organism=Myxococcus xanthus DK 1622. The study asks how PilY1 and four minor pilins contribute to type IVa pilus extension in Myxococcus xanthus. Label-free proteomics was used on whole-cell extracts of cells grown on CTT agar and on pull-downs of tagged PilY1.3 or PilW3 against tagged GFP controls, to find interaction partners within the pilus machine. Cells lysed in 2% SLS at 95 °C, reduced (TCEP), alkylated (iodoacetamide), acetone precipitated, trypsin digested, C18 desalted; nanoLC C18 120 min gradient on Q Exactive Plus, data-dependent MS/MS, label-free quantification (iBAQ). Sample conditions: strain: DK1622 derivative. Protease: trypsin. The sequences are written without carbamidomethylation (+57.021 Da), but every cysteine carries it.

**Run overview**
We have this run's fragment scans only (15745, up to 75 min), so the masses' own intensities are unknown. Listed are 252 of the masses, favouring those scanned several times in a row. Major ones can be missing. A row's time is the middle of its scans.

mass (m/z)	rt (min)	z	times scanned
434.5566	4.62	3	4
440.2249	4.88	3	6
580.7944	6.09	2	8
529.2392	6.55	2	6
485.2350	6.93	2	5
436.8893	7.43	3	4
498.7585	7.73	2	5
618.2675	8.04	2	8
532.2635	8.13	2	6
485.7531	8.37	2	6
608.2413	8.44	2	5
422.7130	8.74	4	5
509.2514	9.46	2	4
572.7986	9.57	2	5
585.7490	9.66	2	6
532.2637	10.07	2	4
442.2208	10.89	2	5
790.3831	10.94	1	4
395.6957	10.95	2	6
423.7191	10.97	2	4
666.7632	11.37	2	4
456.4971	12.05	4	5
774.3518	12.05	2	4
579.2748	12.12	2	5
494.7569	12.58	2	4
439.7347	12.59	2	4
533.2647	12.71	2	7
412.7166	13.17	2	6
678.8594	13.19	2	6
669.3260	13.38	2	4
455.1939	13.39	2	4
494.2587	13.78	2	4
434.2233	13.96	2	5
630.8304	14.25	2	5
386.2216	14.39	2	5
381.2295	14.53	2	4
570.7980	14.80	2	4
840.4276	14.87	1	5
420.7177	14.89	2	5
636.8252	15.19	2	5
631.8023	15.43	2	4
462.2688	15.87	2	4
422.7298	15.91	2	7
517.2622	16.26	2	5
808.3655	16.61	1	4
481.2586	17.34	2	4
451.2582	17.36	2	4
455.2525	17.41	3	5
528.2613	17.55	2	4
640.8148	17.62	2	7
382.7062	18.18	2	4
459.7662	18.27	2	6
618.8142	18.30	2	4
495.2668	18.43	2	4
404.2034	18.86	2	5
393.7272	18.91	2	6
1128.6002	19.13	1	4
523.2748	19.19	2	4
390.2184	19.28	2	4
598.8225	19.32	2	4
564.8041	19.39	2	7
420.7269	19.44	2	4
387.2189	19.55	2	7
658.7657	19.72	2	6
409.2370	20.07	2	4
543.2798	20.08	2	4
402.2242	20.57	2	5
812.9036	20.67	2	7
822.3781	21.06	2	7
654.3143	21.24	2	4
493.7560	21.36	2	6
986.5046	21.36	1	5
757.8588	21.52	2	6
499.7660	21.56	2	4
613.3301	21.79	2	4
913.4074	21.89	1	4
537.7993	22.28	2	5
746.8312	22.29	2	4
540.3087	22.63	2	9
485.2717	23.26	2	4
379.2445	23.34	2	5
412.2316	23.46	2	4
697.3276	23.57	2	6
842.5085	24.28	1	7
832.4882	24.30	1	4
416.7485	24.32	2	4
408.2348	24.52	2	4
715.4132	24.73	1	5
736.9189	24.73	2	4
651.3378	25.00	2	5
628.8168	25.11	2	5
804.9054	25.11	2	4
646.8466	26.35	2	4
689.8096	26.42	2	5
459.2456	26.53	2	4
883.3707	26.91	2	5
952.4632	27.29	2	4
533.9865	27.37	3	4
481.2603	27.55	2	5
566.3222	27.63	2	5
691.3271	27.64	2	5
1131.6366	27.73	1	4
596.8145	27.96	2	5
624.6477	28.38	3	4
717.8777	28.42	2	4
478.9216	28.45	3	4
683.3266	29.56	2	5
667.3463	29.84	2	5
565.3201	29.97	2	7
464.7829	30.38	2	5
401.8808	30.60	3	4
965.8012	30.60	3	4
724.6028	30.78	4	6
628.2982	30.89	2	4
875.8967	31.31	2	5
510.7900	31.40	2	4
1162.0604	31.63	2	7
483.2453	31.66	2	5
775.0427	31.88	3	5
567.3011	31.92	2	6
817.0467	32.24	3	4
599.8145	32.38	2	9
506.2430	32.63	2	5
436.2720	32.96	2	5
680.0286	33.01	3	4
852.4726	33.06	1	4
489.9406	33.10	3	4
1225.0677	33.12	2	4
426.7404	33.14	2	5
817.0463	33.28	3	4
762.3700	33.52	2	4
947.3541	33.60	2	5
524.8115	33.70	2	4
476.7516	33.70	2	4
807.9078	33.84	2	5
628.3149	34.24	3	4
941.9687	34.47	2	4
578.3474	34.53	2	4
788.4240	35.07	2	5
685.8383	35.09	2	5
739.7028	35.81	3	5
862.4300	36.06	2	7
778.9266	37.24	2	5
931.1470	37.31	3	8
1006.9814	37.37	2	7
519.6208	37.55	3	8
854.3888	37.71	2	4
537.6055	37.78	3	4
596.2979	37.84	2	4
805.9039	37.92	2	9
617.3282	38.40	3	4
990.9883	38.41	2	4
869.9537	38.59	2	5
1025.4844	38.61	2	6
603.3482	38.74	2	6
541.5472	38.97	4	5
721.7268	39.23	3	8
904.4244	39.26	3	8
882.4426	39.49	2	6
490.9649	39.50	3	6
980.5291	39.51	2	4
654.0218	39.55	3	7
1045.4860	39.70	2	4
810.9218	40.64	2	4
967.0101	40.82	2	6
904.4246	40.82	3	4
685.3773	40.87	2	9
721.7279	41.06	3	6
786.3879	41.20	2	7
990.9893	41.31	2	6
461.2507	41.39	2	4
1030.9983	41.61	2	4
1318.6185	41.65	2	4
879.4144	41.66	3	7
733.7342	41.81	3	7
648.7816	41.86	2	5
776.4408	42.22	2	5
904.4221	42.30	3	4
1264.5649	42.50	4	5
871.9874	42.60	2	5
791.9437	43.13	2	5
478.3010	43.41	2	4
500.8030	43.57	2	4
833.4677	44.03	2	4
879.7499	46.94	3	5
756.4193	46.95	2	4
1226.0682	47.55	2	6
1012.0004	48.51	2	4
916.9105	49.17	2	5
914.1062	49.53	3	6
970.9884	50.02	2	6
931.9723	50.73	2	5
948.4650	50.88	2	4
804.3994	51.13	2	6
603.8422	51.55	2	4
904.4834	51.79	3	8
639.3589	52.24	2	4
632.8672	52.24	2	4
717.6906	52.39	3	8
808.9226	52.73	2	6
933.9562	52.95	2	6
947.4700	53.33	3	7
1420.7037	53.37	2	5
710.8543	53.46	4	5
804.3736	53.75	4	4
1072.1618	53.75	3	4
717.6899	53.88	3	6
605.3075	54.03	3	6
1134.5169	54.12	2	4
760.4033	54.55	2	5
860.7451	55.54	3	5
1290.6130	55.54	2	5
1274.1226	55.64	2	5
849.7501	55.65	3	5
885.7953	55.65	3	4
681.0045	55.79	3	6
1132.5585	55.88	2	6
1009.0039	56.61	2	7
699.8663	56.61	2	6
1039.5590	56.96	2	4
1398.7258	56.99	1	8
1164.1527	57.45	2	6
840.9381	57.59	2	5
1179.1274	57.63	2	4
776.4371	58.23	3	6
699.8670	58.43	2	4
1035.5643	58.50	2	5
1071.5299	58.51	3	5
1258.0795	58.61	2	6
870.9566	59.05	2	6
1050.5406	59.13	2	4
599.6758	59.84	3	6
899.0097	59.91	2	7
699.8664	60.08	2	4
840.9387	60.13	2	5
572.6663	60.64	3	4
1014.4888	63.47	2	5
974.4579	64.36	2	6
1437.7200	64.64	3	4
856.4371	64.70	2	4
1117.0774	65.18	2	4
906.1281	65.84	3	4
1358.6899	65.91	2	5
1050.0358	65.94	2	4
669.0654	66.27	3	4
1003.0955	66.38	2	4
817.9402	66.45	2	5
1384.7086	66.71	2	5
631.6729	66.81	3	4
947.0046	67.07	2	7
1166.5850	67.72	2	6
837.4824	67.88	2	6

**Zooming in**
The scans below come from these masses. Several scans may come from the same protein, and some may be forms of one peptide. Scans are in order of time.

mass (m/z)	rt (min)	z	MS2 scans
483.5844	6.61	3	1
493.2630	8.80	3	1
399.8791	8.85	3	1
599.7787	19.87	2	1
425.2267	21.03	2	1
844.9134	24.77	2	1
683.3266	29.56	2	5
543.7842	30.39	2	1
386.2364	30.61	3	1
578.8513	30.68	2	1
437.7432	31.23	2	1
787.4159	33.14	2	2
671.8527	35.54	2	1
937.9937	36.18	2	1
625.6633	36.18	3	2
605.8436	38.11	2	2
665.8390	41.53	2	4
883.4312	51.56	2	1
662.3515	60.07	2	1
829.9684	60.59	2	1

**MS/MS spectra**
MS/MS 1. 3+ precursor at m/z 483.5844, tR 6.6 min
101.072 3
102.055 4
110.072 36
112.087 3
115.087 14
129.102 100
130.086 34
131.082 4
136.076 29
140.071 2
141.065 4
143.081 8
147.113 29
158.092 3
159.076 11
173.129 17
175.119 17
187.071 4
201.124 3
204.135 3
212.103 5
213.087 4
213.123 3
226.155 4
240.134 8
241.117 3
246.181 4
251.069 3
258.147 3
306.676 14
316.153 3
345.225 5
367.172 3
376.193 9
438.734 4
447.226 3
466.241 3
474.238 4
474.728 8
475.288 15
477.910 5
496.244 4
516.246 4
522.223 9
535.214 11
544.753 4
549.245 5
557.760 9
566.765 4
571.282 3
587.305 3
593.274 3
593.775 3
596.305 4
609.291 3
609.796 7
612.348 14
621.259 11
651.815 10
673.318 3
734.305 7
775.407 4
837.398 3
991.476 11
Candidate sequences:
#1 KETVDTYHGTAVK (99%)
Protein: prolyl oligopeptidase (MXAN_3129, Q1D7P1)
Matched peaks:
101.072 3 ?
102.055 4 imm(E)
110.072 36 imm(H)
112.087 3 ?
115.087 14 ?
129.102 100 y1-18
130.086 34 y1-17
131.082 4 internal GT-28
136.076 29 imm(Y)
140.071 2 ?
141.065 4 internal GT-18
143.081 8 ?
147.113 29 y1
158.092 3 ?
159.076 11 internal GT
173.129 17 ?
175.119 17 ?
187.071 4 ?
201.124 3 y4-17^2
204.135 3 ?
212.103 5 ?
213.087 4 ?
213.123 3 ?
226.155 4 ?
240.134 8 b2-18
241.117 3 b2-17
246.181 4 y2
251.069 3 ?
258.147 3 b2
306.676 14 y6^2
316.153 3 internal TVD
345.225 5 ?
367.172 3 internal HGTA
376.193 9 ?
438.734 4 y8^2
447.226 3 ?
466.241 3 ?
474.238 4 ?
474.728 8 ?
475.288 15 y5
477.910 5 prec-17^3
496.244 4 y9^2
516.246 4 b9^2
522.223 9 ?
535.214 11 ?
544.753 4 ?
549.245 5 ?
557.760 9 b10-18^2
566.765 4 b10^2
571.282 3 ?
587.305 3 y11-18^2
593.274 3 b11-18^2
593.775 3 b11-17^2
596.305 4 y11^2
609.291 3 ?
609.796 7 ?
612.348 14 y6
621.259 11 ?
651.815 10 b12^2
673.318 3 ?
734.305 7 ?
775.407 4 y7
837.398 3 b7
991.476 11 y9

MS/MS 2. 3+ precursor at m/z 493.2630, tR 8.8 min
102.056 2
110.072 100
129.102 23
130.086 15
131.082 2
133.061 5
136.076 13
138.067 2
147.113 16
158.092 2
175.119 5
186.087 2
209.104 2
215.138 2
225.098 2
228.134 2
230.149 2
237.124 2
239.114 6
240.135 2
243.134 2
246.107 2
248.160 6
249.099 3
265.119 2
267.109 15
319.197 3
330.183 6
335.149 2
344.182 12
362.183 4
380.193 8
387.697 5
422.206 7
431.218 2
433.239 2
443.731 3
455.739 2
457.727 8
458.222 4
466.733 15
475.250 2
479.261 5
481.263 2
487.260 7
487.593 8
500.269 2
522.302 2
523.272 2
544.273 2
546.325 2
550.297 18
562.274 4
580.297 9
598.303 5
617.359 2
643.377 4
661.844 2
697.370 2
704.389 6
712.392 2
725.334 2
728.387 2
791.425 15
Candidate sequences:
#1 HELVAHSSAINATK (99%)
Protein: WD domain G-beta repeat protein (MXAN_3792, Q1D5U9)
Matched peaks:
102.056 2 imm(E)
110.072 100 imm(H)
129.102 23 y1-18
130.086 15 y1-17
131.082 2 ?
133.061 5 ?
136.076 13 ?
138.067 2 ?
147.113 16 y1
158.092 2 internal NA-28
175.119 5 ?
186.087 2 internal NA
209.104 2 internal AH
215.138 2 internal EL-28
225.098 2 internal HS
228.134 2 internal IN
230.149 2 y2-18
237.124 2 ?
239.114 6 a2
240.135 2 b4^2
243.134 2 internal EL
246.107 2 internal SSA
248.160 6 y2
249.099 3 b2-18
265.119 2 ?
267.109 15 b2
319.197 3 y3
330.183 6 ?
335.149 2 ?
344.182 12 b6^2
362.183 4 b3-18
380.193 8 b3
387.697 5 b7^2
422.206 7 b8-18^2
431.218 2 b8^2
433.239 2 y4
443.731 3 ?
455.739 2 y9-18^2
457.727 8 b9-18^2
458.222 4 ?
466.733 15 b9^2
475.250 2 ?
479.261 5 b4
481.263 2 ?
487.260 7 prec-18^3
487.593 8 prec-17^3
500.269 2 y10^2
522.302 2 a5
523.272 2 b10^2
544.273 2 ?
546.325 2 y5
550.297 18 b5
562.274 4 ?
580.297 9 b11^2
598.303 5 ?
617.359 2 y6
643.377 4 ?
661.844 2 ?
697.370 2 ?
704.389 6 y7
712.392 2 ?
725.334 2 ?
728.387 2 ?
791.425 15 y8

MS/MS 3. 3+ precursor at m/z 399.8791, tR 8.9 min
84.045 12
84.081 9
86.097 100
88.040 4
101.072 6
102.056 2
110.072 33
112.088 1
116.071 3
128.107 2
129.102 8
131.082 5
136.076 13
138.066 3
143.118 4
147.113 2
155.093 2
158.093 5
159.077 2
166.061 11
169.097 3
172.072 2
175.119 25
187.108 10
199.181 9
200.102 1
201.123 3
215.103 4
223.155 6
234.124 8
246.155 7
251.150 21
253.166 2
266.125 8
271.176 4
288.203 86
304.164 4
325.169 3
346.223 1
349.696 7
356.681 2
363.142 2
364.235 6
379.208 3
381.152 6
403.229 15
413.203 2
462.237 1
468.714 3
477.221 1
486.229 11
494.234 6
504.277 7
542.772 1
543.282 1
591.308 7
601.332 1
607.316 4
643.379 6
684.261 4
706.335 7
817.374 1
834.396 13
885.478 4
Candidate sequences:
#1 IIHQDSTDIR (99%)
Protein: WD domain G-beta repeat protein (MXAN_3792, Q1D5U9)
Matched peaks:
84.045 12 imm(Q-17)
84.081 9 ?
86.097 100 imm(L/I)
88.040 4 imm(D)
101.072 6 imm(Q)
102.056 2 ?
110.072 33 imm(H)
112.088 1 imm(R-17)
116.071 3 ?
128.107 2 ?
129.102 8 ?
131.082 5 ?
136.076 13 ?
138.066 3 ?
143.118 4 ?
147.113 2 ?
155.093 2 ?
158.093 5 y1-17
159.077 2 ?
166.061 11 ?
169.097 3 ?
172.072 2 ?
175.119 25 y1
187.108 10 ?
199.181 9 a2
200.102 1 ?
201.123 3 ?
215.103 4 ?
223.155 6 internal IH-28
234.124 8 ?
246.155 7 ?
251.150 21 internal IH
253.166 2 ?
266.125 8 internal HQ
271.176 4 y2-17
288.203 86 y2
304.164 4 b5^2
325.169 3 ?
346.223 1 b3-18
349.696 7 ?
356.681 2 ?
363.142 2 ?
364.235 6 b3
379.208 3 internal IHQ
381.152 6 internal HQD
403.229 15 y3
413.203 2 ?
462.237 1 ?
468.714 3 ?
477.221 1 y8-18^2
486.229 11 y8^2
494.234 6 internal IHQD
504.277 7 y4
542.772 1 y9^2
543.282 1 ?
591.308 7 y5
601.332 1 ?
607.316 4 b5
643.379 6 ?
684.261 4 ?
706.335 7 y6
817.374 1 y7-17
834.396 13 y7
885.478 4 ?

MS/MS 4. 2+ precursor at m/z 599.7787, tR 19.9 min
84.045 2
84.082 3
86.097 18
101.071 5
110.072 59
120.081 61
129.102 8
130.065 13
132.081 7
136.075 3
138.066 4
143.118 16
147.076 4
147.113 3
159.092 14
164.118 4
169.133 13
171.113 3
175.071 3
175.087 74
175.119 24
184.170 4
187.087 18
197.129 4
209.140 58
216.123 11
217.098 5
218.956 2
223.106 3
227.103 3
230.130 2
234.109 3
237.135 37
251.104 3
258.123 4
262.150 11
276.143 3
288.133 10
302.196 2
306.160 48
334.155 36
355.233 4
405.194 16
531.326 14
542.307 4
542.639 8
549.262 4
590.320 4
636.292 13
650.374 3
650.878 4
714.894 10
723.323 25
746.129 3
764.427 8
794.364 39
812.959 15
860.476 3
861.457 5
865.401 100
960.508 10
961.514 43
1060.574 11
Candidate sequences:
#1 FWAASSGTESR (99%)
Protein: WD domain G-beta repeat protein (MXAN_3792, Q1D5U9)
Matched peaks:
84.045 2 imm(E-18)
84.082 3 ?
86.097 18 ?
101.071 5 ?
110.072 59 ?
120.081 61 imm(F)
129.102 8 ?
130.065 13 ?
132.081 7 ?
136.075 3 ?
138.066 4 ?
143.118 16 ?
147.076 4 internal SS-28
147.113 3 ?
159.092 14 imm(W)
164.118 4 ?
169.133 13 ?
171.113 3 ?
175.071 3 internal SS
175.087 74 ?
175.119 24 y1
184.170 4 ?
187.087 18 ?
197.129 4 ?
209.140 58 ?
216.123 11 ?
217.098 5 ?
218.956 2 ?
223.106 3 ?
227.103 3 ?
230.130 2 internal WA-28
234.109 3 ?
237.135 37 ?
251.104 3 ?
258.123 4 internal WA
262.150 11 y2
276.143 3 ?
288.133 10 ?
302.196 2 ?
306.160 48 a2
334.155 36 b2
355.233 4 ?
405.194 16 b3
531.326 14 ?
542.307 4 ?
542.639 8 ?
549.262 4 y5
590.320 4 ?
636.292 13 y6
650.374 3 ?
650.878 4 ?
714.894 10 ?
723.323 25 y7
746.129 3 ?
764.427 8 ?
794.364 39 y8
812.959 15 ?
860.476 3 ?
861.457 5 ?
865.401 100 y9
960.508 10 ?
961.514 43 ?
1060.574 11 ?

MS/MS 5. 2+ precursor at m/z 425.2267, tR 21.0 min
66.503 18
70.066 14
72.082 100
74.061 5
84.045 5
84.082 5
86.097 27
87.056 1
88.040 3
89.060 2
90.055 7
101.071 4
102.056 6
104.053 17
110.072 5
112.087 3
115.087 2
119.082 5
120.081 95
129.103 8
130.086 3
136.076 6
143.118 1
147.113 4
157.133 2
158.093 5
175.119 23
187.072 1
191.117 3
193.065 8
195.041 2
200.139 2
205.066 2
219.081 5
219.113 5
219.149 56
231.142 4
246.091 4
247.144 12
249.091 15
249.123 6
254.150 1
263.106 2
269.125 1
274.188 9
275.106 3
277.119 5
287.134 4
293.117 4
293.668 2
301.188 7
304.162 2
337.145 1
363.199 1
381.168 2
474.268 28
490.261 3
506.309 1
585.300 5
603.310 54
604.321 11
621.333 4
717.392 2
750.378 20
Candidate sequences:
#1 VFEGIER (98%)
Protein: Iron-sulfur cluster binding protein (MXAN_0286, Q1DFK7)
Matched peaks:
66.503 18 ?
70.066 14 ?
72.082 100 imm(V)
74.061 5 ?
84.045 5 imm(E-18)
84.082 5 ?
86.097 27 imm(L/I)
87.056 1 ?
88.040 3 ?
89.060 2 ?
90.055 7 ?
101.071 4 ?
102.056 6 imm(E)
104.053 17 ?
110.072 5 ?
112.087 3 imm(R-17)
115.087 2 ?
119.082 5 ?
120.081 95 imm(F)
129.103 8 ?
130.086 3 ?
136.076 6 ?
143.118 1 ?
147.113 4 ?
157.133 2 ?
158.093 5 y1-17
175.119 23 y1
187.072 1 internal EG
191.117 3 ?
193.065 8 ?
195.041 2 ?
200.139 2 ?
205.066 2 ?
219.081 5 ?
219.113 5 ?
219.149 56 a2
231.142 4 ?
246.091 4 ?
247.144 12 b2
249.091 15 ?
249.123 6 internal FE-28
254.150 1 ?
263.106 2 ?
269.125 1 ?
274.188 9 ?
275.106 3 ?
277.119 5 internal FE
287.134 4 y2-17
293.117 4 ?
293.668 2 ?
301.188 7 ?
304.162 2 y2
337.145 1 ?
363.199 1 ?
381.168 2 ?
474.268 28 y4
490.261 3 ?
506.309 1 ?
585.300 5 y5-18
603.310 54 y5
604.321 11 ?
621.333 4 ?
717.392 2 ?
750.378 20 y6

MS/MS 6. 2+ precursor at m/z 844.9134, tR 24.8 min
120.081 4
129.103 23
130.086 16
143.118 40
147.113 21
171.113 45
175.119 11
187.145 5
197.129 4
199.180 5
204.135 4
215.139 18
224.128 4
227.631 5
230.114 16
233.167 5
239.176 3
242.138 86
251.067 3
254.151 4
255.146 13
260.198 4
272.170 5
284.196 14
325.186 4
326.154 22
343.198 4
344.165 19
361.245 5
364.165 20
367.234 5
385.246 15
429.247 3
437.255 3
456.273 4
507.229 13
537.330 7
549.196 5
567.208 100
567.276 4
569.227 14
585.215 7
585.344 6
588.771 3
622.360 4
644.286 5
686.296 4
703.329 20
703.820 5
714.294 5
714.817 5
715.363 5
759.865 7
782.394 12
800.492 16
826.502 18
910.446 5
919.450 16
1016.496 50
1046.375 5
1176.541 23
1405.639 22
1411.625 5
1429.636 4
Candidate sequences:
#1 AVITQCPHCFNTIK (99%)
Protein: Iron-sulfur cluster binding protein (MXAN_0286, Q1DFK7)
Matched peaks:
120.081 4 imm(F)
129.103 23 y1-18
130.086 16 y1-17
143.118 40 a2
147.113 21 y1
171.113 45 b2
175.119 11 ?
187.145 5 ?
197.129 4 ?
199.180 5 ?
204.135 4 ?
215.139 18 ?
224.128 4 ?
227.631 5 ?
230.114 16 ?
233.167 5 ?
239.176 3 ?
242.138 86 ?
251.067 3 ?
254.151 4 ?
255.146 13 ?
260.198 4 y2
272.170 5 ?
284.196 14 b3
325.186 4 internal ITQ-18
326.154 22 ?
343.198 4 internal ITQ
344.165 19 ?
361.245 5 y3
364.165 20 ?
367.234 5 b4-18
385.246 15 b4
429.247 3 ?
437.255 3 ?
456.273 4 ?
507.229 13 ?
537.330 7 ?
549.196 5 ?
567.208 100 ?
567.276 4 ?
569.227 14 ?
585.215 7 ?
585.344 6 ?
588.771 3 y9^2
622.360 4 y5
644.286 5 y10-17^2
686.296 4 ?
703.329 20 y11^2
703.820 5 ?
714.294 5 ?
714.817 5 ?
715.363 5 ?
759.865 7 y12^2
782.394 12 y6
800.492 16 ?
826.502 18 ?
910.446 5 ?
919.450 16 y7
1016.496 50 y8
1046.375 5 ?
1176.541 23 y9
1405.639 22 y11
1411.625 5 b12-18
1429.636 4 b12

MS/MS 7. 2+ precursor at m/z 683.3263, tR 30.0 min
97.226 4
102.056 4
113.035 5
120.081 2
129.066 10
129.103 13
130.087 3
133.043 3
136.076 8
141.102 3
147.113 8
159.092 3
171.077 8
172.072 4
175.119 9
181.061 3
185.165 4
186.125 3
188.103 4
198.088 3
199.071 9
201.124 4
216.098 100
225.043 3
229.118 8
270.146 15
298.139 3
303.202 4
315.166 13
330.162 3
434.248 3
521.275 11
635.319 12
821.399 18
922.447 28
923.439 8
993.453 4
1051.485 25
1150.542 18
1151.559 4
Candidate sequences:
#1 TNVETWNSMGVK (99%)
Protein: Iron-sulfur cluster binding protein (MXAN_0286, Q1DFK7)
Matched peaks:
97.226 4 ?
102.056 4 imm(E)
113.035 5 ?
120.081 2 ?
129.066 10 ?
129.103 13 y1-18
130.087 3 y1-17
133.043 3 ?
136.076 8 ?
141.102 3 ?
147.113 8 y1
159.092 3 imm(W)
171.077 8 ?
172.072 4 ?
175.119 9 ?
181.061 3 ?
185.165 4 ?
186.125 3 ?
188.103 4 a2
198.088 3 b2-18
199.071 9 b2-17
201.124 4 internal VE-28
216.098 100 b2
225.043 3 ?
229.118 8 internal VE
270.146 15 ?
298.139 3 b3-17
303.202 4 y3
315.166 13 b3
330.162 3 ?
434.248 3 y4
521.275 11 y5
635.319 12 y6
821.399 18 y7
922.447 28 y8
923.439 8 ?
993.453 4 ?
1051.485 25 y9
1150.542 18 ?
1151.559 4 ?

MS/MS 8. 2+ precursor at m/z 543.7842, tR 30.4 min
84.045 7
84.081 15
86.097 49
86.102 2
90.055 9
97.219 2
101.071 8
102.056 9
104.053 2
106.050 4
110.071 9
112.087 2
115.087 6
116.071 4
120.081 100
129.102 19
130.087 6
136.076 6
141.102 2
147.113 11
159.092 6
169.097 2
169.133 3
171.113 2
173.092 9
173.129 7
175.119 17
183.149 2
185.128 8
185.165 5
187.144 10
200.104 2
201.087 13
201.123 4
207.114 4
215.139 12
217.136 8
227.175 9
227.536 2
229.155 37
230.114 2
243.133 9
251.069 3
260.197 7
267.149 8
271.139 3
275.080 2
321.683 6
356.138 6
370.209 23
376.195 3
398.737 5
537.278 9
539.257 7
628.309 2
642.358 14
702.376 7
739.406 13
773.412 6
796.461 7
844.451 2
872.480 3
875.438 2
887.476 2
Candidate sequences:
#1 AEFPPEIQR (90%)
Protein: Iron-sulfur cluster binding protein (MXAN_0286, Q1DFK7)
Matched peaks:
84.045 7 imm(E-18)
84.081 15 ?
86.097 49 imm(L/I)
86.102 2 ?
90.055 9 ?
97.219 2 ?
101.071 8 imm(Q)
102.056 9 imm(E)
104.053 2 ?
106.050 4 ?
110.071 9 ?
112.087 2 imm(R-17)
115.087 6 ?
116.071 4 ?
120.081 100 imm(F)
129.102 19 ?
130.087 6 ?
136.076 6 ?
141.102 2 ?
147.113 11 ?
159.092 6 ?
169.097 2 ?
169.133 3 ?
171.113 2 ?
173.092 9 a2
173.129 7 ?
175.119 17 y1
183.149 2 ?
185.128 8 ?
185.165 5 ?
187.144 10 ?
200.104 2 ?
201.087 13 b2
201.123 4 ?
207.114 4 ?
215.139 12 internal EI-28
217.136 8 ?
227.175 9 ?
227.536 2 ?
229.155 37 ?
230.114 2 ?
243.133 9 internal EI
251.069 3 ?
260.197 7 ?
267.149 8 ?
271.139 3 ?
275.080 2 ?
321.683 6 y5^2
356.138 6 ?
370.209 23 y6^2
376.195 3 ?
398.737 5 ?
537.278 9 ?
539.257 7 ?
628.309 2 ?
642.358 14 y5
702.376 7 ?
739.406 13 y6
773.412 6 ?
796.461 7 ?
844.451 2 ?
872.480 3 ?
875.438 2 ?
887.476 2 ?

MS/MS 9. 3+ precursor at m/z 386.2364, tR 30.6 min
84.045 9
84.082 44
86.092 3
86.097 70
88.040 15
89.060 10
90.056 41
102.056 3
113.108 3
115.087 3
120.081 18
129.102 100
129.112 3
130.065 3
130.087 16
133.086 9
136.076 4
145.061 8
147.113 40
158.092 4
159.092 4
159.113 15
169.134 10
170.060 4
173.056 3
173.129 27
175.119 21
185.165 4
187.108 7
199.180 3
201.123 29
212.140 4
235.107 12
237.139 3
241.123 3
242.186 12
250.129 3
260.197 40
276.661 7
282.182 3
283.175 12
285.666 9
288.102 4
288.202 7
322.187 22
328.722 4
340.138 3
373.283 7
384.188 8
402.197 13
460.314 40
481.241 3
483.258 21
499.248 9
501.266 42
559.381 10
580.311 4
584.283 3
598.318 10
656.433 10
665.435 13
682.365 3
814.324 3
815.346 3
Candidate sequences:
#1 DGTKVPVSILK (98%)
Protein: prolyl oligopeptidase (MXAN_3129, Q1D7P1)
Matched peaks:
84.045 9 ?
84.082 44 imm(K-17)
86.092 3 ?
86.097 70 imm(L/I)
88.040 15 a1
89.060 10 ?
90.056 41 ?
102.056 3 ?
113.108 3 ?
115.087 3 ?
120.081 18 ?
129.102 100 y1-18
129.112 3 ?
130.065 3 ?
130.087 16 y1-17
133.086 9 ?
136.076 4 ?
145.061 8 a2
147.113 40 y1
158.092 4 ?
159.092 4 ?
159.113 15 internal VS-28
169.134 10 ?
170.060 4 ?
173.056 3 b2
173.129 27 internal SI-28
175.119 21 ?
185.165 4 ?
187.108 7 internal VS
199.180 3 ?
201.123 29 internal SI
212.140 4 ?
235.107 12 ?
237.139 3 ?
241.123 3 ?
242.186 12 y2-18
250.129 3 ?
260.197 40 y2
276.661 7 ?
282.182 3 ?
283.175 12 ?
285.666 9 ?
288.102 4 ?
288.202 7 ?
322.187 22 ?
328.722 4 y6^2
340.138 3 ?
373.283 7 y3
384.188 8 b4-18
402.197 13 b4
460.314 40 y4
481.241 3 ?
483.258 21 b5-18
499.248 9 ?
501.266 42 b5
559.381 10 y5
580.311 4 b6-18
584.283 3 ?
598.318 10 b6
656.433 10 y6
665.435 13 ?
682.365 3 ?
814.324 3 ?
815.346 3 ?

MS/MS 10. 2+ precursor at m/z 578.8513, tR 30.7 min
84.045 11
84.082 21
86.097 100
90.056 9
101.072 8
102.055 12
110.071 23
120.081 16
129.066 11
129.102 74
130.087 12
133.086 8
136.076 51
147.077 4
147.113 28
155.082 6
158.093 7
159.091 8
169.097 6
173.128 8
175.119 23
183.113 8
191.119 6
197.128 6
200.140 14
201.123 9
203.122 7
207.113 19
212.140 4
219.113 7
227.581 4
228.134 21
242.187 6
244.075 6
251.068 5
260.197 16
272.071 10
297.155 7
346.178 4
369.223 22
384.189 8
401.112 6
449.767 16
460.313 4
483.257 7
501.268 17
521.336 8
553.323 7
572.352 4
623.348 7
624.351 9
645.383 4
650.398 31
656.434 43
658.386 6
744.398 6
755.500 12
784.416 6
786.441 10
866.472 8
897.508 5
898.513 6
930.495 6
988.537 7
The same neutral mass as scan 9, in a different charge state and at about the same time. Recurring here: that scan's b5, y1, y2, y4 and y6.
Candidate sequences:
#1 DGTKVPVSILK (99%)
Protein: prolyl oligopeptidase (MXAN_3129, Q1D7P1)
Matched peaks:
84.045 11 ?
84.082 21 imm(K-17)
86.097 100 imm(L/I)
90.056 9 ?
101.072 8 ?
102.055 12 ?
110.071 23 ?
120.081 16 ?
129.066 11 ?
129.102 74 y1-18
130.087 12 y1-17
133.086 8 ?
136.076 51 ?
147.077 4 ?
147.113 28 y1
155.082 6 ?
158.093 7 ?
159.091 8 ?
169.097 6 ?
173.128 8 ?
175.119 23 ?
183.113 8 ?
191.119 6 ?
197.128 6 ?
200.140 14 ?
201.123 9 ?
203.122 7 ?
207.113 19 ?
212.140 4 ?
219.113 7 ?
227.581 4 ?
228.134 21 ?
242.187 6 y2-18
244.075 6 ?
251.068 5 ?
260.197 16 y2
272.071 10 ?
297.155 7 ?
346.178 4 ?
369.223 22 ?
384.189 8 b4-18
401.112 6 ?
449.767 16 ?
460.313 4 y4
483.257 7 b5-18
501.268 17 b5
521.336 8 y10^2
553.323 7 ?
572.352 4 ?
623.348 7 ?
624.351 9 ?
645.383 4 ?
650.398 31 ?
656.434 43 y6
658.386 6 ?
744.398 6 ?
755.500 12 y7
784.416 6 b8
786.441 10 ?
866.472 8 ?
897.508 5 b9
898.513 6 b9 M+1
930.495 6 ?
988.537 7 ?

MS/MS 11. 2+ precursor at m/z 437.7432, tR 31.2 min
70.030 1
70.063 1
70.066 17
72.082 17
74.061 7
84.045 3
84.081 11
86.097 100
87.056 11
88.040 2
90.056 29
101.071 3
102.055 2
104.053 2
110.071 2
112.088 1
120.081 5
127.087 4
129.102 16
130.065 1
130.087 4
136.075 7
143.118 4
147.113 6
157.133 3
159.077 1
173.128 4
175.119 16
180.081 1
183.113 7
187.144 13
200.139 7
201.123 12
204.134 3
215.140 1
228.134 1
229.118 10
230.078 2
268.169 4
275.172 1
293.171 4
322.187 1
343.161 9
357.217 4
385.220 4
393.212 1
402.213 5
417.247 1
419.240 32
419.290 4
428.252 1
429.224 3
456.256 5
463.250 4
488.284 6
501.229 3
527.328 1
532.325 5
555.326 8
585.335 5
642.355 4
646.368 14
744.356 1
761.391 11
Candidate sequences:
#1 LDNIPFR (99%)
Protein: Iron-sulfur cluster binding protein (MXAN_0286, Q1DFK7)
Matched peaks:
70.030 1 ?
70.063 1 ?
70.066 17 imm(P)
72.082 17 ?
74.061 7 ?
84.045 3 ?
84.081 11 ?
86.097 100 imm(L/I)
87.056 11 imm(N)
88.040 2 imm(D)
90.056 29 ?
101.071 3 ?
102.055 2 ?
104.053 2 ?
110.071 2 ?
112.088 1 imm(R-17)
120.081 5 imm(F)
127.087 4 ?
129.102 16 ?
130.065 1 ?
130.087 4 ?
136.075 7 ?
143.118 4 ?
147.113 6 ?
157.133 3 ?
159.077 1 ?
173.128 4 ?
175.119 16 y1
180.081 1 ?
183.113 7 ?
187.144 13 ?
200.139 7 internal NI-28
201.123 12 a2
204.134 3 ?
215.140 1 ?
228.134 1 internal NI
229.118 10 b2
230.078 2 internal DN
268.169 4 ?
275.172 1 ?
293.171 4 ?
322.187 1 y2
343.161 9 b3
357.217 4 ?
385.220 4 ?
393.212 1 ?
402.213 5 y3-17
417.247 1 ?
419.240 32 y3
419.290 4 ?
428.252 1 ?
429.224 3 ?
456.256 5 ?
463.250 4 ?
488.284 6 ?
501.229 3 ?
527.328 1 ?
532.325 5 y4
555.326 8 ?
585.335 5 ?
642.355 4 ?
646.368 14 y5
744.356 1 ?
761.391 11 y6

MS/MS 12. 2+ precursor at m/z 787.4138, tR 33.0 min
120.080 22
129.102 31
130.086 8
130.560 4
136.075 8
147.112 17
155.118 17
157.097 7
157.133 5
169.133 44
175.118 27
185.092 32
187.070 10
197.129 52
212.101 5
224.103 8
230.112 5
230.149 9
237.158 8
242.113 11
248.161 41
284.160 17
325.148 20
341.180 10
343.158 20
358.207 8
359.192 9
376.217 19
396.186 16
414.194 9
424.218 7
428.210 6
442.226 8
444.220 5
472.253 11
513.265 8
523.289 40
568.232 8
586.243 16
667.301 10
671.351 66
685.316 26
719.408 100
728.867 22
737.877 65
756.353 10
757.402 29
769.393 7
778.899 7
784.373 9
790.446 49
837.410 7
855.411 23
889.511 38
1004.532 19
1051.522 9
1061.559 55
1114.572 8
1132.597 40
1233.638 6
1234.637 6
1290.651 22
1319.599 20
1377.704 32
Candidate sequences:
#1 VPSGTAGDVAPVFQTK (99%)
Protein: WD domain G-beta repeat protein (MXAN_3792, Q1D5U9)
Matched peaks:
120.080 22 imm(F)
129.102 31 y1-18
130.086 8 y1-17
130.560 4 ?
136.075 8 ?
147.112 17 y1
155.118 17 ?
157.097 7 internal PS-28
157.133 5 ?
169.133 44 a2
175.118 27 ?
185.092 32 internal PS
187.070 10 ?
197.129 52 b2
212.101 5 internal QT-18
224.103 8 internal PSG-18
230.112 5 internal QT
230.149 9 y2-18
237.158 8 ?
242.113 11 internal PSG
248.161 41 y2
284.160 17 b3
325.148 20 ?
341.180 10 b4
343.158 20 internal PSGT
358.207 8 y3-18
359.192 9 y3-17
376.217 19 y3
396.186 16 ?
414.194 9 internal PSGTA
424.218 7 b5-18
428.210 6 ?
442.226 8 b5
444.220 5 ?
472.253 11 internal PVFQ
513.265 8 b6
523.289 40 y4
568.232 8 ?
586.243 16 ?
667.301 10 b8-18
671.351 66 ?
685.316 26 b8
719.408 100 y6
728.867 22 y15-18^2
737.877 65 y15^2
756.353 10 ?
757.402 29 ?
769.393 7 ?
778.899 7 prec-17^2
784.373 9 b9
790.446 49 y7
837.410 7 b10-18
855.411 23 b10
889.511 38 y8
1004.532 19 y9
1051.522 9 b12
1061.559 55 y10
1114.572 8 y11-18
1132.597 40 y11
1233.638 6 y12
1234.637 6 y12 M+1
1290.651 22 y13
1319.599 20 ?
1377.704 32 y14

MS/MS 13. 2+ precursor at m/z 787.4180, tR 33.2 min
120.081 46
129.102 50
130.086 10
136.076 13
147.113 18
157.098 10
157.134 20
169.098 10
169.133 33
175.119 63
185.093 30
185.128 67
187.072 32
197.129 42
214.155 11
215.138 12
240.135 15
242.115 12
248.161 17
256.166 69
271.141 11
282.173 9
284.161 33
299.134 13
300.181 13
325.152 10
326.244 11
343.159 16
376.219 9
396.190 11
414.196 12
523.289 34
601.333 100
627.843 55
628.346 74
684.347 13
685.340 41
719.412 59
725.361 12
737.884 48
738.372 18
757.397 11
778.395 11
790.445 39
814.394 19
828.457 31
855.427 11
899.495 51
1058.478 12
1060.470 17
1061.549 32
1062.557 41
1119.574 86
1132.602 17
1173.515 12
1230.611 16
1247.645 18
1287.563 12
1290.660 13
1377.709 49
Same precursor as scan 12 and at about the same time. Shared peaks include scan 12's y3, y4, y6, y7, y11, y13, y14 and y15^2.
Candidate sequences:
#1 VPSGTAGDVAPVFQTK (99%)
Protein: WD domain G-beta repeat protein (MXAN_3792, Q1D5U9)
Matched peaks:
120.081 46 imm(F)
129.102 50 y1-18
130.086 10 y1-17
136.076 13 ?
147.113 18 y1
157.098 10 ?
157.134 20 ?
169.098 10 ?
169.133 33 a2
175.119 63 ?
185.093 30 ?
185.128 67 ?
187.072 32 ?
197.129 42 b2
214.155 11 ?
215.138 12 ?
240.135 15 ?
242.115 12 internal PSG
248.161 17 y2
256.166 69 a3
271.141 11 ?
282.173 9 ?
284.161 33 b3
299.134 13 ?
300.181 13 ?
325.152 10 ?
326.244 11 ?
343.159 16 ?
376.219 9 y3
396.190 11 ?
414.196 12 internal PSGTA
523.289 34 y4
601.333 100 ?
627.843 55 ?
628.346 74 ?
684.347 13 ?
685.340 41 ?
719.412 59 y6
725.361 12 ?
737.884 48 y15^2
738.372 18 ?
757.397 11 ?
778.395 11 ?
790.445 39 y7
814.394 19 ?
828.457 31 ?
855.427 11 b10
899.495 51 ?
1058.478 12 ?
1060.470 17 ?
1061.549 32 ?
1062.557 41 ?
1119.574 86 ?
1132.602 17 y11
1173.515 12 ?
1230.611 16 ?
1247.645 18 ?
1287.563 12 ?
1290.660 13 y13
1377.709 49 y14

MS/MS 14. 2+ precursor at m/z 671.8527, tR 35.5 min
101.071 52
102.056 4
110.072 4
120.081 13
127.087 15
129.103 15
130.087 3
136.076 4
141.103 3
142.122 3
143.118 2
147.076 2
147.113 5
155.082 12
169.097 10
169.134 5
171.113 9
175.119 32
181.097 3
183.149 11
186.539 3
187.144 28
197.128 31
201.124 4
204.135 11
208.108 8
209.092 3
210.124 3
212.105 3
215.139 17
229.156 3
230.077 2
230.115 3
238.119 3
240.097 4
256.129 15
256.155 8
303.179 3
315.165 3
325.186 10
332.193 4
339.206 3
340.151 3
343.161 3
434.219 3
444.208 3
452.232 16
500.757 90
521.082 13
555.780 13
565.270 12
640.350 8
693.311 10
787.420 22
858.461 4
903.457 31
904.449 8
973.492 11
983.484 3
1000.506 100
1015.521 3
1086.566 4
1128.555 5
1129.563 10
Candidate sequences:
#1 LTQPPLQMMQR (99%)
Protein: WD domain G-beta repeat protein (MXAN_3792, Q1D5U9)
Matched peaks:
101.071 52 imm(Q)
102.056 4 ?
110.072 4 ?
120.081 13 ?
127.087 15 ?
129.103 15 ?
130.087 3 ?
136.076 4 ?
141.103 3 ?
142.122 3 ?
143.118 2 ?
147.076 2 ?
147.113 5 ?
155.082 12 ?
169.097 10 ?
169.134 5 ?
171.113 9 ?
175.119 32 y1
181.097 3 ?
183.149 11 ?
186.539 3 ?
187.144 28 a2
197.128 31 b2-18
201.124 4 ?
204.135 11 ?
208.108 8 ?
209.092 3 ?
210.124 3 ?
212.105 3 internal TQ-18
215.139 17 b2
229.156 3 ?
230.077 2 ?
230.115 3 internal TQ
238.119 3 ?
240.097 4 ?
256.129 15 ?
256.155 8 ?
303.179 3 y2
315.165 3 ?
325.186 10 b3-18
332.193 4 ?
339.206 3 internal PLQ
340.151 3 ?
343.161 3 ?
434.219 3 y3
444.208 3 ?
452.232 16 y7^2
500.757 90 y8^2
521.082 13 ?
555.780 13 ?
565.270 12 ?
640.350 8 ?
693.311 10 y5
787.420 22 ?
858.461 4 ?
903.457 31 y7
904.449 8 ?
973.492 11 ?
983.484 3 y8-17
1000.506 100 y8
1015.521 3 ?
1086.566 4 ?
1128.555 5 y9
1129.563 10 ?

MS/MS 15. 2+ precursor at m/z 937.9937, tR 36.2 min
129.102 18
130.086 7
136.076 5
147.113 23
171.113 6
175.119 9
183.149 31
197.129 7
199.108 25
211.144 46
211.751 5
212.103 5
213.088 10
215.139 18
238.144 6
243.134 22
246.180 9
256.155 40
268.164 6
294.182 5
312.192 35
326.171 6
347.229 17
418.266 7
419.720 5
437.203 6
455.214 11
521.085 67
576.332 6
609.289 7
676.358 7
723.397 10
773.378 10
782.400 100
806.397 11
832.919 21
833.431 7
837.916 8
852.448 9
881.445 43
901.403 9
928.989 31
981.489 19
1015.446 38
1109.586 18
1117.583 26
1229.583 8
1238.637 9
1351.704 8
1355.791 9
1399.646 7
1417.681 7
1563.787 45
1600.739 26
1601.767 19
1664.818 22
Candidate sequences:
#1 LPTPDLEKEEFGTATVK (99%)
Protein: Iron-sulfur cluster binding protein (MXAN_0286, Q1DFK7)
Matched peaks:
129.102 18 y1-18
130.086 7 y1-17
136.076 5 ?
147.113 23 y1
171.113 6 internal PT-28
175.119 9 ?
183.149 31 a2
197.129 7 ?
199.108 25 internal PT
211.144 46 b2
211.751 5 ?
212.103 5 ?
213.088 10 internal PD
215.139 18 internal LE-28
238.144 6 ?
243.134 22 internal LE
246.180 9 y2
256.155 40 ?
268.164 6 ?
294.182 5 b3-18
312.192 35 b3
326.171 6 internal PDL
347.229 17 y3
418.266 7 y4
419.720 5 ?
437.203 6 ?
455.214 11 internal PDLE
521.085 67 ?
576.332 6 y6
609.289 7 ?
676.358 7 y12^2
723.397 10 y7
773.378 10 ?
782.400 100 y14^2
806.397 11 b15-18^2
832.919 21 y15^2
833.431 7 ?
837.916 8 ?
852.448 9 y8
881.445 43 y16^2
901.403 9 ?
928.989 31 prec-18^2
981.489 19 y9
1015.446 38 ?
1109.586 18 y10
1117.583 26 ?
1229.583 8 ?
1238.637 9 y11
1351.704 8 y12
1355.791 9 ?
1399.646 7 ?
1417.681 7 ?
1563.787 45 y14
1600.739 26 ?
1601.767 19 ?
1664.818 22 y15

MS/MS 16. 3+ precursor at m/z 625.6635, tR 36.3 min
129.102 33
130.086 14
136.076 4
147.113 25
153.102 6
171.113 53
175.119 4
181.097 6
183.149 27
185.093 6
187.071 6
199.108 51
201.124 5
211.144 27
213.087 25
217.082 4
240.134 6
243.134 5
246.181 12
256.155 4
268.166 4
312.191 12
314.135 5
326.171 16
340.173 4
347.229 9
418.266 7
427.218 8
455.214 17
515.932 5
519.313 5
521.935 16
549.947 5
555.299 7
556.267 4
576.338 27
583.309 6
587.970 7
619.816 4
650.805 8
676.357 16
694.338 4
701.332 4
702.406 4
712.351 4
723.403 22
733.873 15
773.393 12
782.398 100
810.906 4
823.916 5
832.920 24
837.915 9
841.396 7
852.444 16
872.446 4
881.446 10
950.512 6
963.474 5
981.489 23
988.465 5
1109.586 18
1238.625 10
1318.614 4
The same neutral mass as scan 15, at another charge and at about the same time. Shared peaks include scan 15's y8, y9, y10, y11, y12^2, y14^2, y15^2 and y16^2.
Candidate sequences:
#1 LPTPDLEKEEFGTATVK (99%)
Protein: Iron-sulfur cluster binding protein (MXAN_0286, Q1DFK7)
Matched peaks:
129.102 33 y1-18
130.086 14 y1-17
136.076 4 ?
147.113 25 y1
153.102 6 ?
171.113 53 internal PT-28
175.119 4 ?
181.097 6 internal PT-18
183.149 27 a2
185.093 6 internal PD-28
187.071 6 ?
199.108 51 internal PT
201.124 5 y4-17^2
211.144 27 b2
213.087 25 internal PD
217.082 4 ?
240.134 6 ?
243.134 5 internal LE
246.181 12 y2
256.155 4 ?
268.166 4 ?
312.191 12 b3
314.135 5 internal TPD
326.171 16 internal PDL
340.173 4 ?
347.229 9 y3
418.266 7 y4
427.218 8 internal TPDL
455.214 17 internal PDLE
515.932 5 ?
519.313 5 y5
521.935 16 y14^3
549.947 5 ?
555.299 7 y10^2
556.267 4 ?
576.338 27 y6
583.309 6 internal PDLEK
587.970 7 y16^3
619.816 4 y11^2
650.805 8 ?
676.357 16 y12^2
694.338 4 ?
701.332 4 ?
702.406 4 ?
712.351 4 internal PDLEKE
723.403 22 y7
733.873 15 y13^2
773.393 12 y14-18^2
782.398 100 y14^2
810.906 4 ?
823.916 5 y15-18^2
832.920 24 y15^2
837.915 9 ?
841.396 7 ?
852.444 16 y8
872.446 4 y16-18^2
881.446 10 y16^2
950.512 6 ?
963.474 5 y9-18
981.489 23 y9
988.465 5 ?
1109.586 18 y10
1238.625 10 y11
1318.614 4 ?

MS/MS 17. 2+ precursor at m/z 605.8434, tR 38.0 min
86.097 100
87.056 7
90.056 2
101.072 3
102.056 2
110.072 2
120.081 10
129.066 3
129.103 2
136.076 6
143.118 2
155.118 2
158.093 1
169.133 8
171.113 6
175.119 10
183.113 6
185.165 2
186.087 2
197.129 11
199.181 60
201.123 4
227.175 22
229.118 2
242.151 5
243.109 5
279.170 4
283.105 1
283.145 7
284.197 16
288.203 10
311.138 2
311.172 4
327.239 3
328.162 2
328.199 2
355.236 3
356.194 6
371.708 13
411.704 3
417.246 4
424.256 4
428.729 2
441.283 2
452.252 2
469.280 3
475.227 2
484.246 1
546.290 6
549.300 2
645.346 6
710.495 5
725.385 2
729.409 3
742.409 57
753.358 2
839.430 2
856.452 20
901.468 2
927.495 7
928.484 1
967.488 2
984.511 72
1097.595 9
Candidate sequences:
#1 ILGANPVEELR (99%)
Protein: DUF350 domain-containing protein (MXAN_5966, Q1CZS2)
Matched peaks:
86.097 100 imm(L/I)
87.056 7 imm(N)
90.056 2 ?
101.072 3 internal GA-28
102.056 2 imm(E)
110.072 2 ?
120.081 10 ?
129.066 3 internal GA
129.103 2 ?
136.076 6 ?
143.118 2 internal LG-28
155.118 2 ?
158.093 1 y1-17
169.133 8 internal PV-28
171.113 6 internal LG
175.119 10 y1
183.113 6 ?
185.165 2 ?
186.087 2 internal AN
197.129 11 internal PV
199.181 60 a2
201.123 4 internal VE-28
227.175 22 b2
229.118 2 internal VE
242.151 5 internal LGA
243.109 5 internal GAN
279.170 4 ?
283.105 1 ?
283.145 7 ?
284.197 16 b3
288.203 10 y2
311.138 2 ?
311.172 4 internal NPV
327.239 3 a4
328.162 2 ?
328.199 2 ?
355.236 3 b4
356.194 6 internal LGAN
371.708 13 y6^2
411.704 3 ?
417.246 4 y3
424.256 4 ?
428.729 2 y7^2
441.283 2 a5
452.252 2 b5-17
469.280 3 b5
475.227 2 ?
484.246 1 y9-17^2
546.290 6 y4
549.300 2 y10^2
645.346 6 ?
710.495 5 ?
725.385 2 y6-17
729.409 3 ?
742.409 57 y6
753.358 2 ?
839.430 2 y7-17
856.452 20 y7
901.468 2 ?
927.495 7 y8
928.484 1 ?
967.488 2 y9-17
984.511 72 y9
1097.595 9 y10

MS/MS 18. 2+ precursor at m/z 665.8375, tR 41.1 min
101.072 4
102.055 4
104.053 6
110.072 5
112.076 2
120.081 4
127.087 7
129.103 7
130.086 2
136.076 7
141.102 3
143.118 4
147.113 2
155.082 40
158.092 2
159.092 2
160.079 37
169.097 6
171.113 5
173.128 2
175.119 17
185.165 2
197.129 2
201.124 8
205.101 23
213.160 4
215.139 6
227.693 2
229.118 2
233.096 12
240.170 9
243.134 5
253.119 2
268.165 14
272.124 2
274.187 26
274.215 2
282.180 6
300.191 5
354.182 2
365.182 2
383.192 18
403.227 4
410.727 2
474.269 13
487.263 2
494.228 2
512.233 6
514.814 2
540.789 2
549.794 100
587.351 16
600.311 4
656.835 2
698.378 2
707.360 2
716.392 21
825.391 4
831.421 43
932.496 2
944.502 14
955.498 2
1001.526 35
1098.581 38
Candidate sequences:
#1 MTPGIDELAEVR (99%)
Protein: DUF350 domain-containing protein (MXAN_5966, Q1CZS2)
Matched peaks:
101.072 4 ?
102.055 4 imm(E)
104.053 6 imm(M)
110.072 5 ?
112.076 2 ?
120.081 4 ?
127.087 7 internal PG-28
129.103 7 ?
130.086 2 ?
136.076 7 ?
141.102 3 ?
143.118 4 internal GI-28
147.113 2 ?
155.082 40 internal PG
158.092 2 y1-17
159.092 2 ?
160.079 37 ?
169.097 6 ?
171.113 5 internal GI
173.128 2 ?
175.119 17 y1
185.165 2 ?
197.129 2 ?
201.124 8 internal ID-28
205.101 23 a2
213.160 4 ?
215.139 6 internal EL-28
227.693 2 ?
229.118 2 internal ID
233.096 12 b2
240.170 9 ?
243.134 5 internal EL
253.119 2 ?
268.165 14 internal PGI
272.124 2 ?
274.187 26 y2
274.215 2 ?
282.180 6 ?
300.191 5 ?
354.182 2 ?
365.182 2 ?
383.192 18 internal PGID
403.227 4 y3
410.727 2 ?
474.269 13 y4
487.263 2 ?
494.228 2 ?
512.233 6 internal PGIDE
514.814 2 ?
540.789 2 y10-18^2
549.794 100 y10^2
587.351 16 y5
600.311 4 y11^2
656.835 2 prec-18^2
698.378 2 y6-18
707.360 2 ?
716.392 21 y6
825.391 4 ?
831.421 43 y7
932.496 2 ?
944.502 14 y8
955.498 2 ?
1001.526 35 y9
1098.581 38 y10

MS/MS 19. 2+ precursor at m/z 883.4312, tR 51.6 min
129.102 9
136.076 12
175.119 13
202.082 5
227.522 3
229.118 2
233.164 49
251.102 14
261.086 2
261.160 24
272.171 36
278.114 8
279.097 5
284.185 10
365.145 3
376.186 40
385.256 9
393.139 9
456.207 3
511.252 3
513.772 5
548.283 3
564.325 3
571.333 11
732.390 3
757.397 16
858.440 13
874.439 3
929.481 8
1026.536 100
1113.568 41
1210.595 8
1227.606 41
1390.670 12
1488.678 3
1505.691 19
Candidate sequences:
#1 FLDYNSPATGEWLPR (99%)
Protein: Lipoprotein (MXAN_1426, Q1DCE0)
Matched peaks:
129.102 9 ?
136.076 12 imm(Y)
175.119 13 y1
202.082 5 internal NS
227.522 3 ?
229.118 2 internal LD
233.164 49 a2
251.102 14 internal DY-28
261.086 2 ?
261.160 24 b2
272.171 36 y2
278.114 8 internal YN
279.097 5 internal DY
284.185 10 ?
365.145 3 internal YNS
376.186 40 b3
385.256 9 y3
393.139 9 internal DYN
456.207 3 internal PATGE
511.252 3 ?
513.772 5 y9^2
548.283 3 y10-18^2
564.325 3 ?
571.333 11 y4
732.390 3 ?
757.397 16 y6
858.440 13 y7
874.439 3 ?
929.481 8 y8
1026.536 100 y9
1113.568 41 y10
1210.595 8 y11-17
1227.606 41 y11
1390.670 12 y12
1488.678 3 y13-17
1505.691 19 y13

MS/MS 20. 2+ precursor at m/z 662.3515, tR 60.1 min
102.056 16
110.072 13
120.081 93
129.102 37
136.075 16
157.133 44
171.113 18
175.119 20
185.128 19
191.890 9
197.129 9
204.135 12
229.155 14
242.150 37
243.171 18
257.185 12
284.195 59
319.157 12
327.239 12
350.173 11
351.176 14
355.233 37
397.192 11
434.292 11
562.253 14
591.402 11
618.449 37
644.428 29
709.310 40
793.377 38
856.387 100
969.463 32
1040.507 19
Candidate sequences:
#1 LGLAIFFNEDGK (99%)
Protein: Uncharacterized protein (MXAN_3022, Q1D7Z2)
Matched peaks:
102.056 16 imm(E)
110.072 13 ?
120.081 93 imm(F)
129.102 37 y1-18
136.075 16 ?
157.133 44 internal LA-28
171.113 18 b2
175.119 20 ?
185.128 19 internal LA
191.890 9 ?
197.129 9 ?
204.135 12 y2
229.155 14 ?
242.150 37 internal GLA
243.171 18 ?
257.185 12 ?
284.195 59 b3
319.157 12 y3
327.239 12 a4
350.173 11 ?
351.176 14 ?
355.233 37 b4
397.192 11 ?
434.292 11 ?
562.253 14 y5
591.402 11 ?
618.449 37 ?
644.428 29 ?
709.310 40 y6
793.377 38 ?
856.387 100 y7
969.463 32 y8
1040.507 19 y9

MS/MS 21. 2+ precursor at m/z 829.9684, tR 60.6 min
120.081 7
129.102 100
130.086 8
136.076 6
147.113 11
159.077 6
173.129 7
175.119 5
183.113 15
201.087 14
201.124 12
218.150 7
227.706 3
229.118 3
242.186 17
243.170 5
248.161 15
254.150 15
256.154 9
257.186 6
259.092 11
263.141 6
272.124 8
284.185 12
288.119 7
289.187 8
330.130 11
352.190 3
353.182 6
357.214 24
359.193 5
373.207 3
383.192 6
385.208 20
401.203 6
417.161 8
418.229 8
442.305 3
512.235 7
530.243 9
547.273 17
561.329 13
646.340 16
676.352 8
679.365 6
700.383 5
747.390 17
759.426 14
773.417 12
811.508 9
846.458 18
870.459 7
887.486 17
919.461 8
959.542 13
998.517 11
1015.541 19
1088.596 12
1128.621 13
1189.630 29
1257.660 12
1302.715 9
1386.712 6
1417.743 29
Candidate sequences:
#1 IKDITELVADALETK (90%)
Protein: Iron-sulfur cluster binding protein (MXAN_0286, Q1DFK7)
Matched peaks:
120.081 7 ?
129.102 100 y1-18
130.086 8 y1-17
136.076 6 ?
147.113 11 y1
159.077 6 ?
173.129 7 ?
175.119 5 ?
183.113 15 ?
201.087 14 ?
201.124 12 ?
218.150 7 ?
227.706 3 ?
229.118 3 ?
242.186 17 b2
243.170 5 ?
248.161 15 y2
254.150 15 ?
256.154 9 ?
257.186 6 ?
259.092 11 ?
263.141 6 ?
272.124 8 ?
284.185 12 ?
288.119 7 ?
289.187 8 ?
330.130 11 ?
352.190 3 ?
353.182 6 ?
357.214 24 b3
359.193 5 y3-18
373.207 3 ?
383.192 6 ?
385.208 20 ?
401.203 6 ?
417.161 8 ?
418.229 8 ?
442.305 3 ?
512.235 7 ?
530.243 9 ?
547.273 17 ?
561.329 13 y5
646.340 16 ?
676.352 8 y6
679.365 6 ?
700.383 5 b6
747.390 17 y7
759.426 14 ?
773.417 12 y14^2
811.508 9 ?
846.458 18 y8
870.459 7 ?
887.486 17 ?
919.461 8 ?
959.542 13 y9
998.517 11 ?
1015.541 19 ?
1088.596 12 ?
1128.621 13 ?
1189.630 29 y11
1257.660 12 ?
1302.715 9 y12
1386.712 6 ?
1417.743 29 y13

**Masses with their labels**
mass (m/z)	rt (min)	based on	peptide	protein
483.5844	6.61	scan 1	KETVDTYHGTAVK	prolyl oligopeptidase (Q1D7P1)
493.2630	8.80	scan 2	HELVAHSSAINATK	WD domain G-beta repeat protein (Q1D5U9)
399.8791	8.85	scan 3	IIHQDSTDIR	WD domain G-beta repeat protein (Q1D5U9)
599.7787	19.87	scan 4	FWAASSGTESR	WD domain G-beta repeat protein (Q1D5U9)
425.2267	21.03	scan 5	VFEGIER	Iron-sulfur cluster binding protein (Q1DFK7)
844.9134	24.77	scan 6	AVITQCPHCFNTIK	Iron-sulfur cluster binding protein (Q1DFK7)
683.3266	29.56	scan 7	TNVETWNSMGVK	Iron-sulfur cluster binding protein (Q1DFK7)
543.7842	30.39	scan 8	AEFPPEIQR	Iron-sulfur cluster binding protein (Q1DFK7)
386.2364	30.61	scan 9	DGTKVPVSILK	prolyl oligopeptidase (Q1D7P1)
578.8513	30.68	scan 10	DGTKVPVSILK	prolyl oligopeptidase (Q1D7P1)
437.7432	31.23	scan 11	LDNIPFR	Iron-sulfur cluster binding protein (Q1DFK7)
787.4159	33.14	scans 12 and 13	VPSGTAGDVAPVFQTK	WD domain G-beta repeat protein (Q1D5U9)
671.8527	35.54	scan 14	LTQPPLQMMQR	WD domain G-beta repeat protein (Q1D5U9)
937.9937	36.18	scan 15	LPTPDLEKEEFGTATVK	Iron-sulfur cluster binding protein (Q1DFK7)
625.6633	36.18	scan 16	LPTPDLEKEEFGTATVK	Iron-sulfur cluster binding protein (Q1DFK7)
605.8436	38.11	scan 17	ILGANPVEELR	DUF350 domain-containing protein (Q1CZS2)
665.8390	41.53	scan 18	MTPGIDELAEVR	DUF350 domain-containing protein (Q1CZS2)
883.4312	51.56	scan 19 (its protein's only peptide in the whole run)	FLDYNSPATGEWLPR	Lipoprotein (Q1DCE0) (rests on one peptide)
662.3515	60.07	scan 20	LGLAIFFNEDGK	Uncharacterized protein (Q1D7Z2)
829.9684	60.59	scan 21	IKDITELVADALETK	Iron-sulfur cluster binding protein (Q1DFK7)

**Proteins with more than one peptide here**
- Scans 1, 9 and 10: 2 peptides of prolyl oligopeptidase (MXAN_3129, Q1D7P1). These scans cover residues 44-56 and 469-479 of its 735 residues.
- Scans 2, 3, 4, 12, 13 and 14: 5 peptides of WD domain G-beta repeat protein (MXAN_3792, Q1D5U9). These scans cover residues 56-71, 238-247, 315-325, 498-511 and 580-590 of its 799 residues.
- Scans 5, 6, 7, 8, 11, 15, 16 and 21: 7 peptides of Iron-sulfur cluster binding protein (MXAN_0286, Q1DFK7). These scans cover residues 37-43, 270-286, 399-414, 508-533 and 703-717 of its 735 residues.
- Scans 17 and 18: 2 peptides of DUF350 domain-containing protein (MXAN_5966, Q1CZS2). These scans cover residues 50-60 and 138-149 of its 196 residues.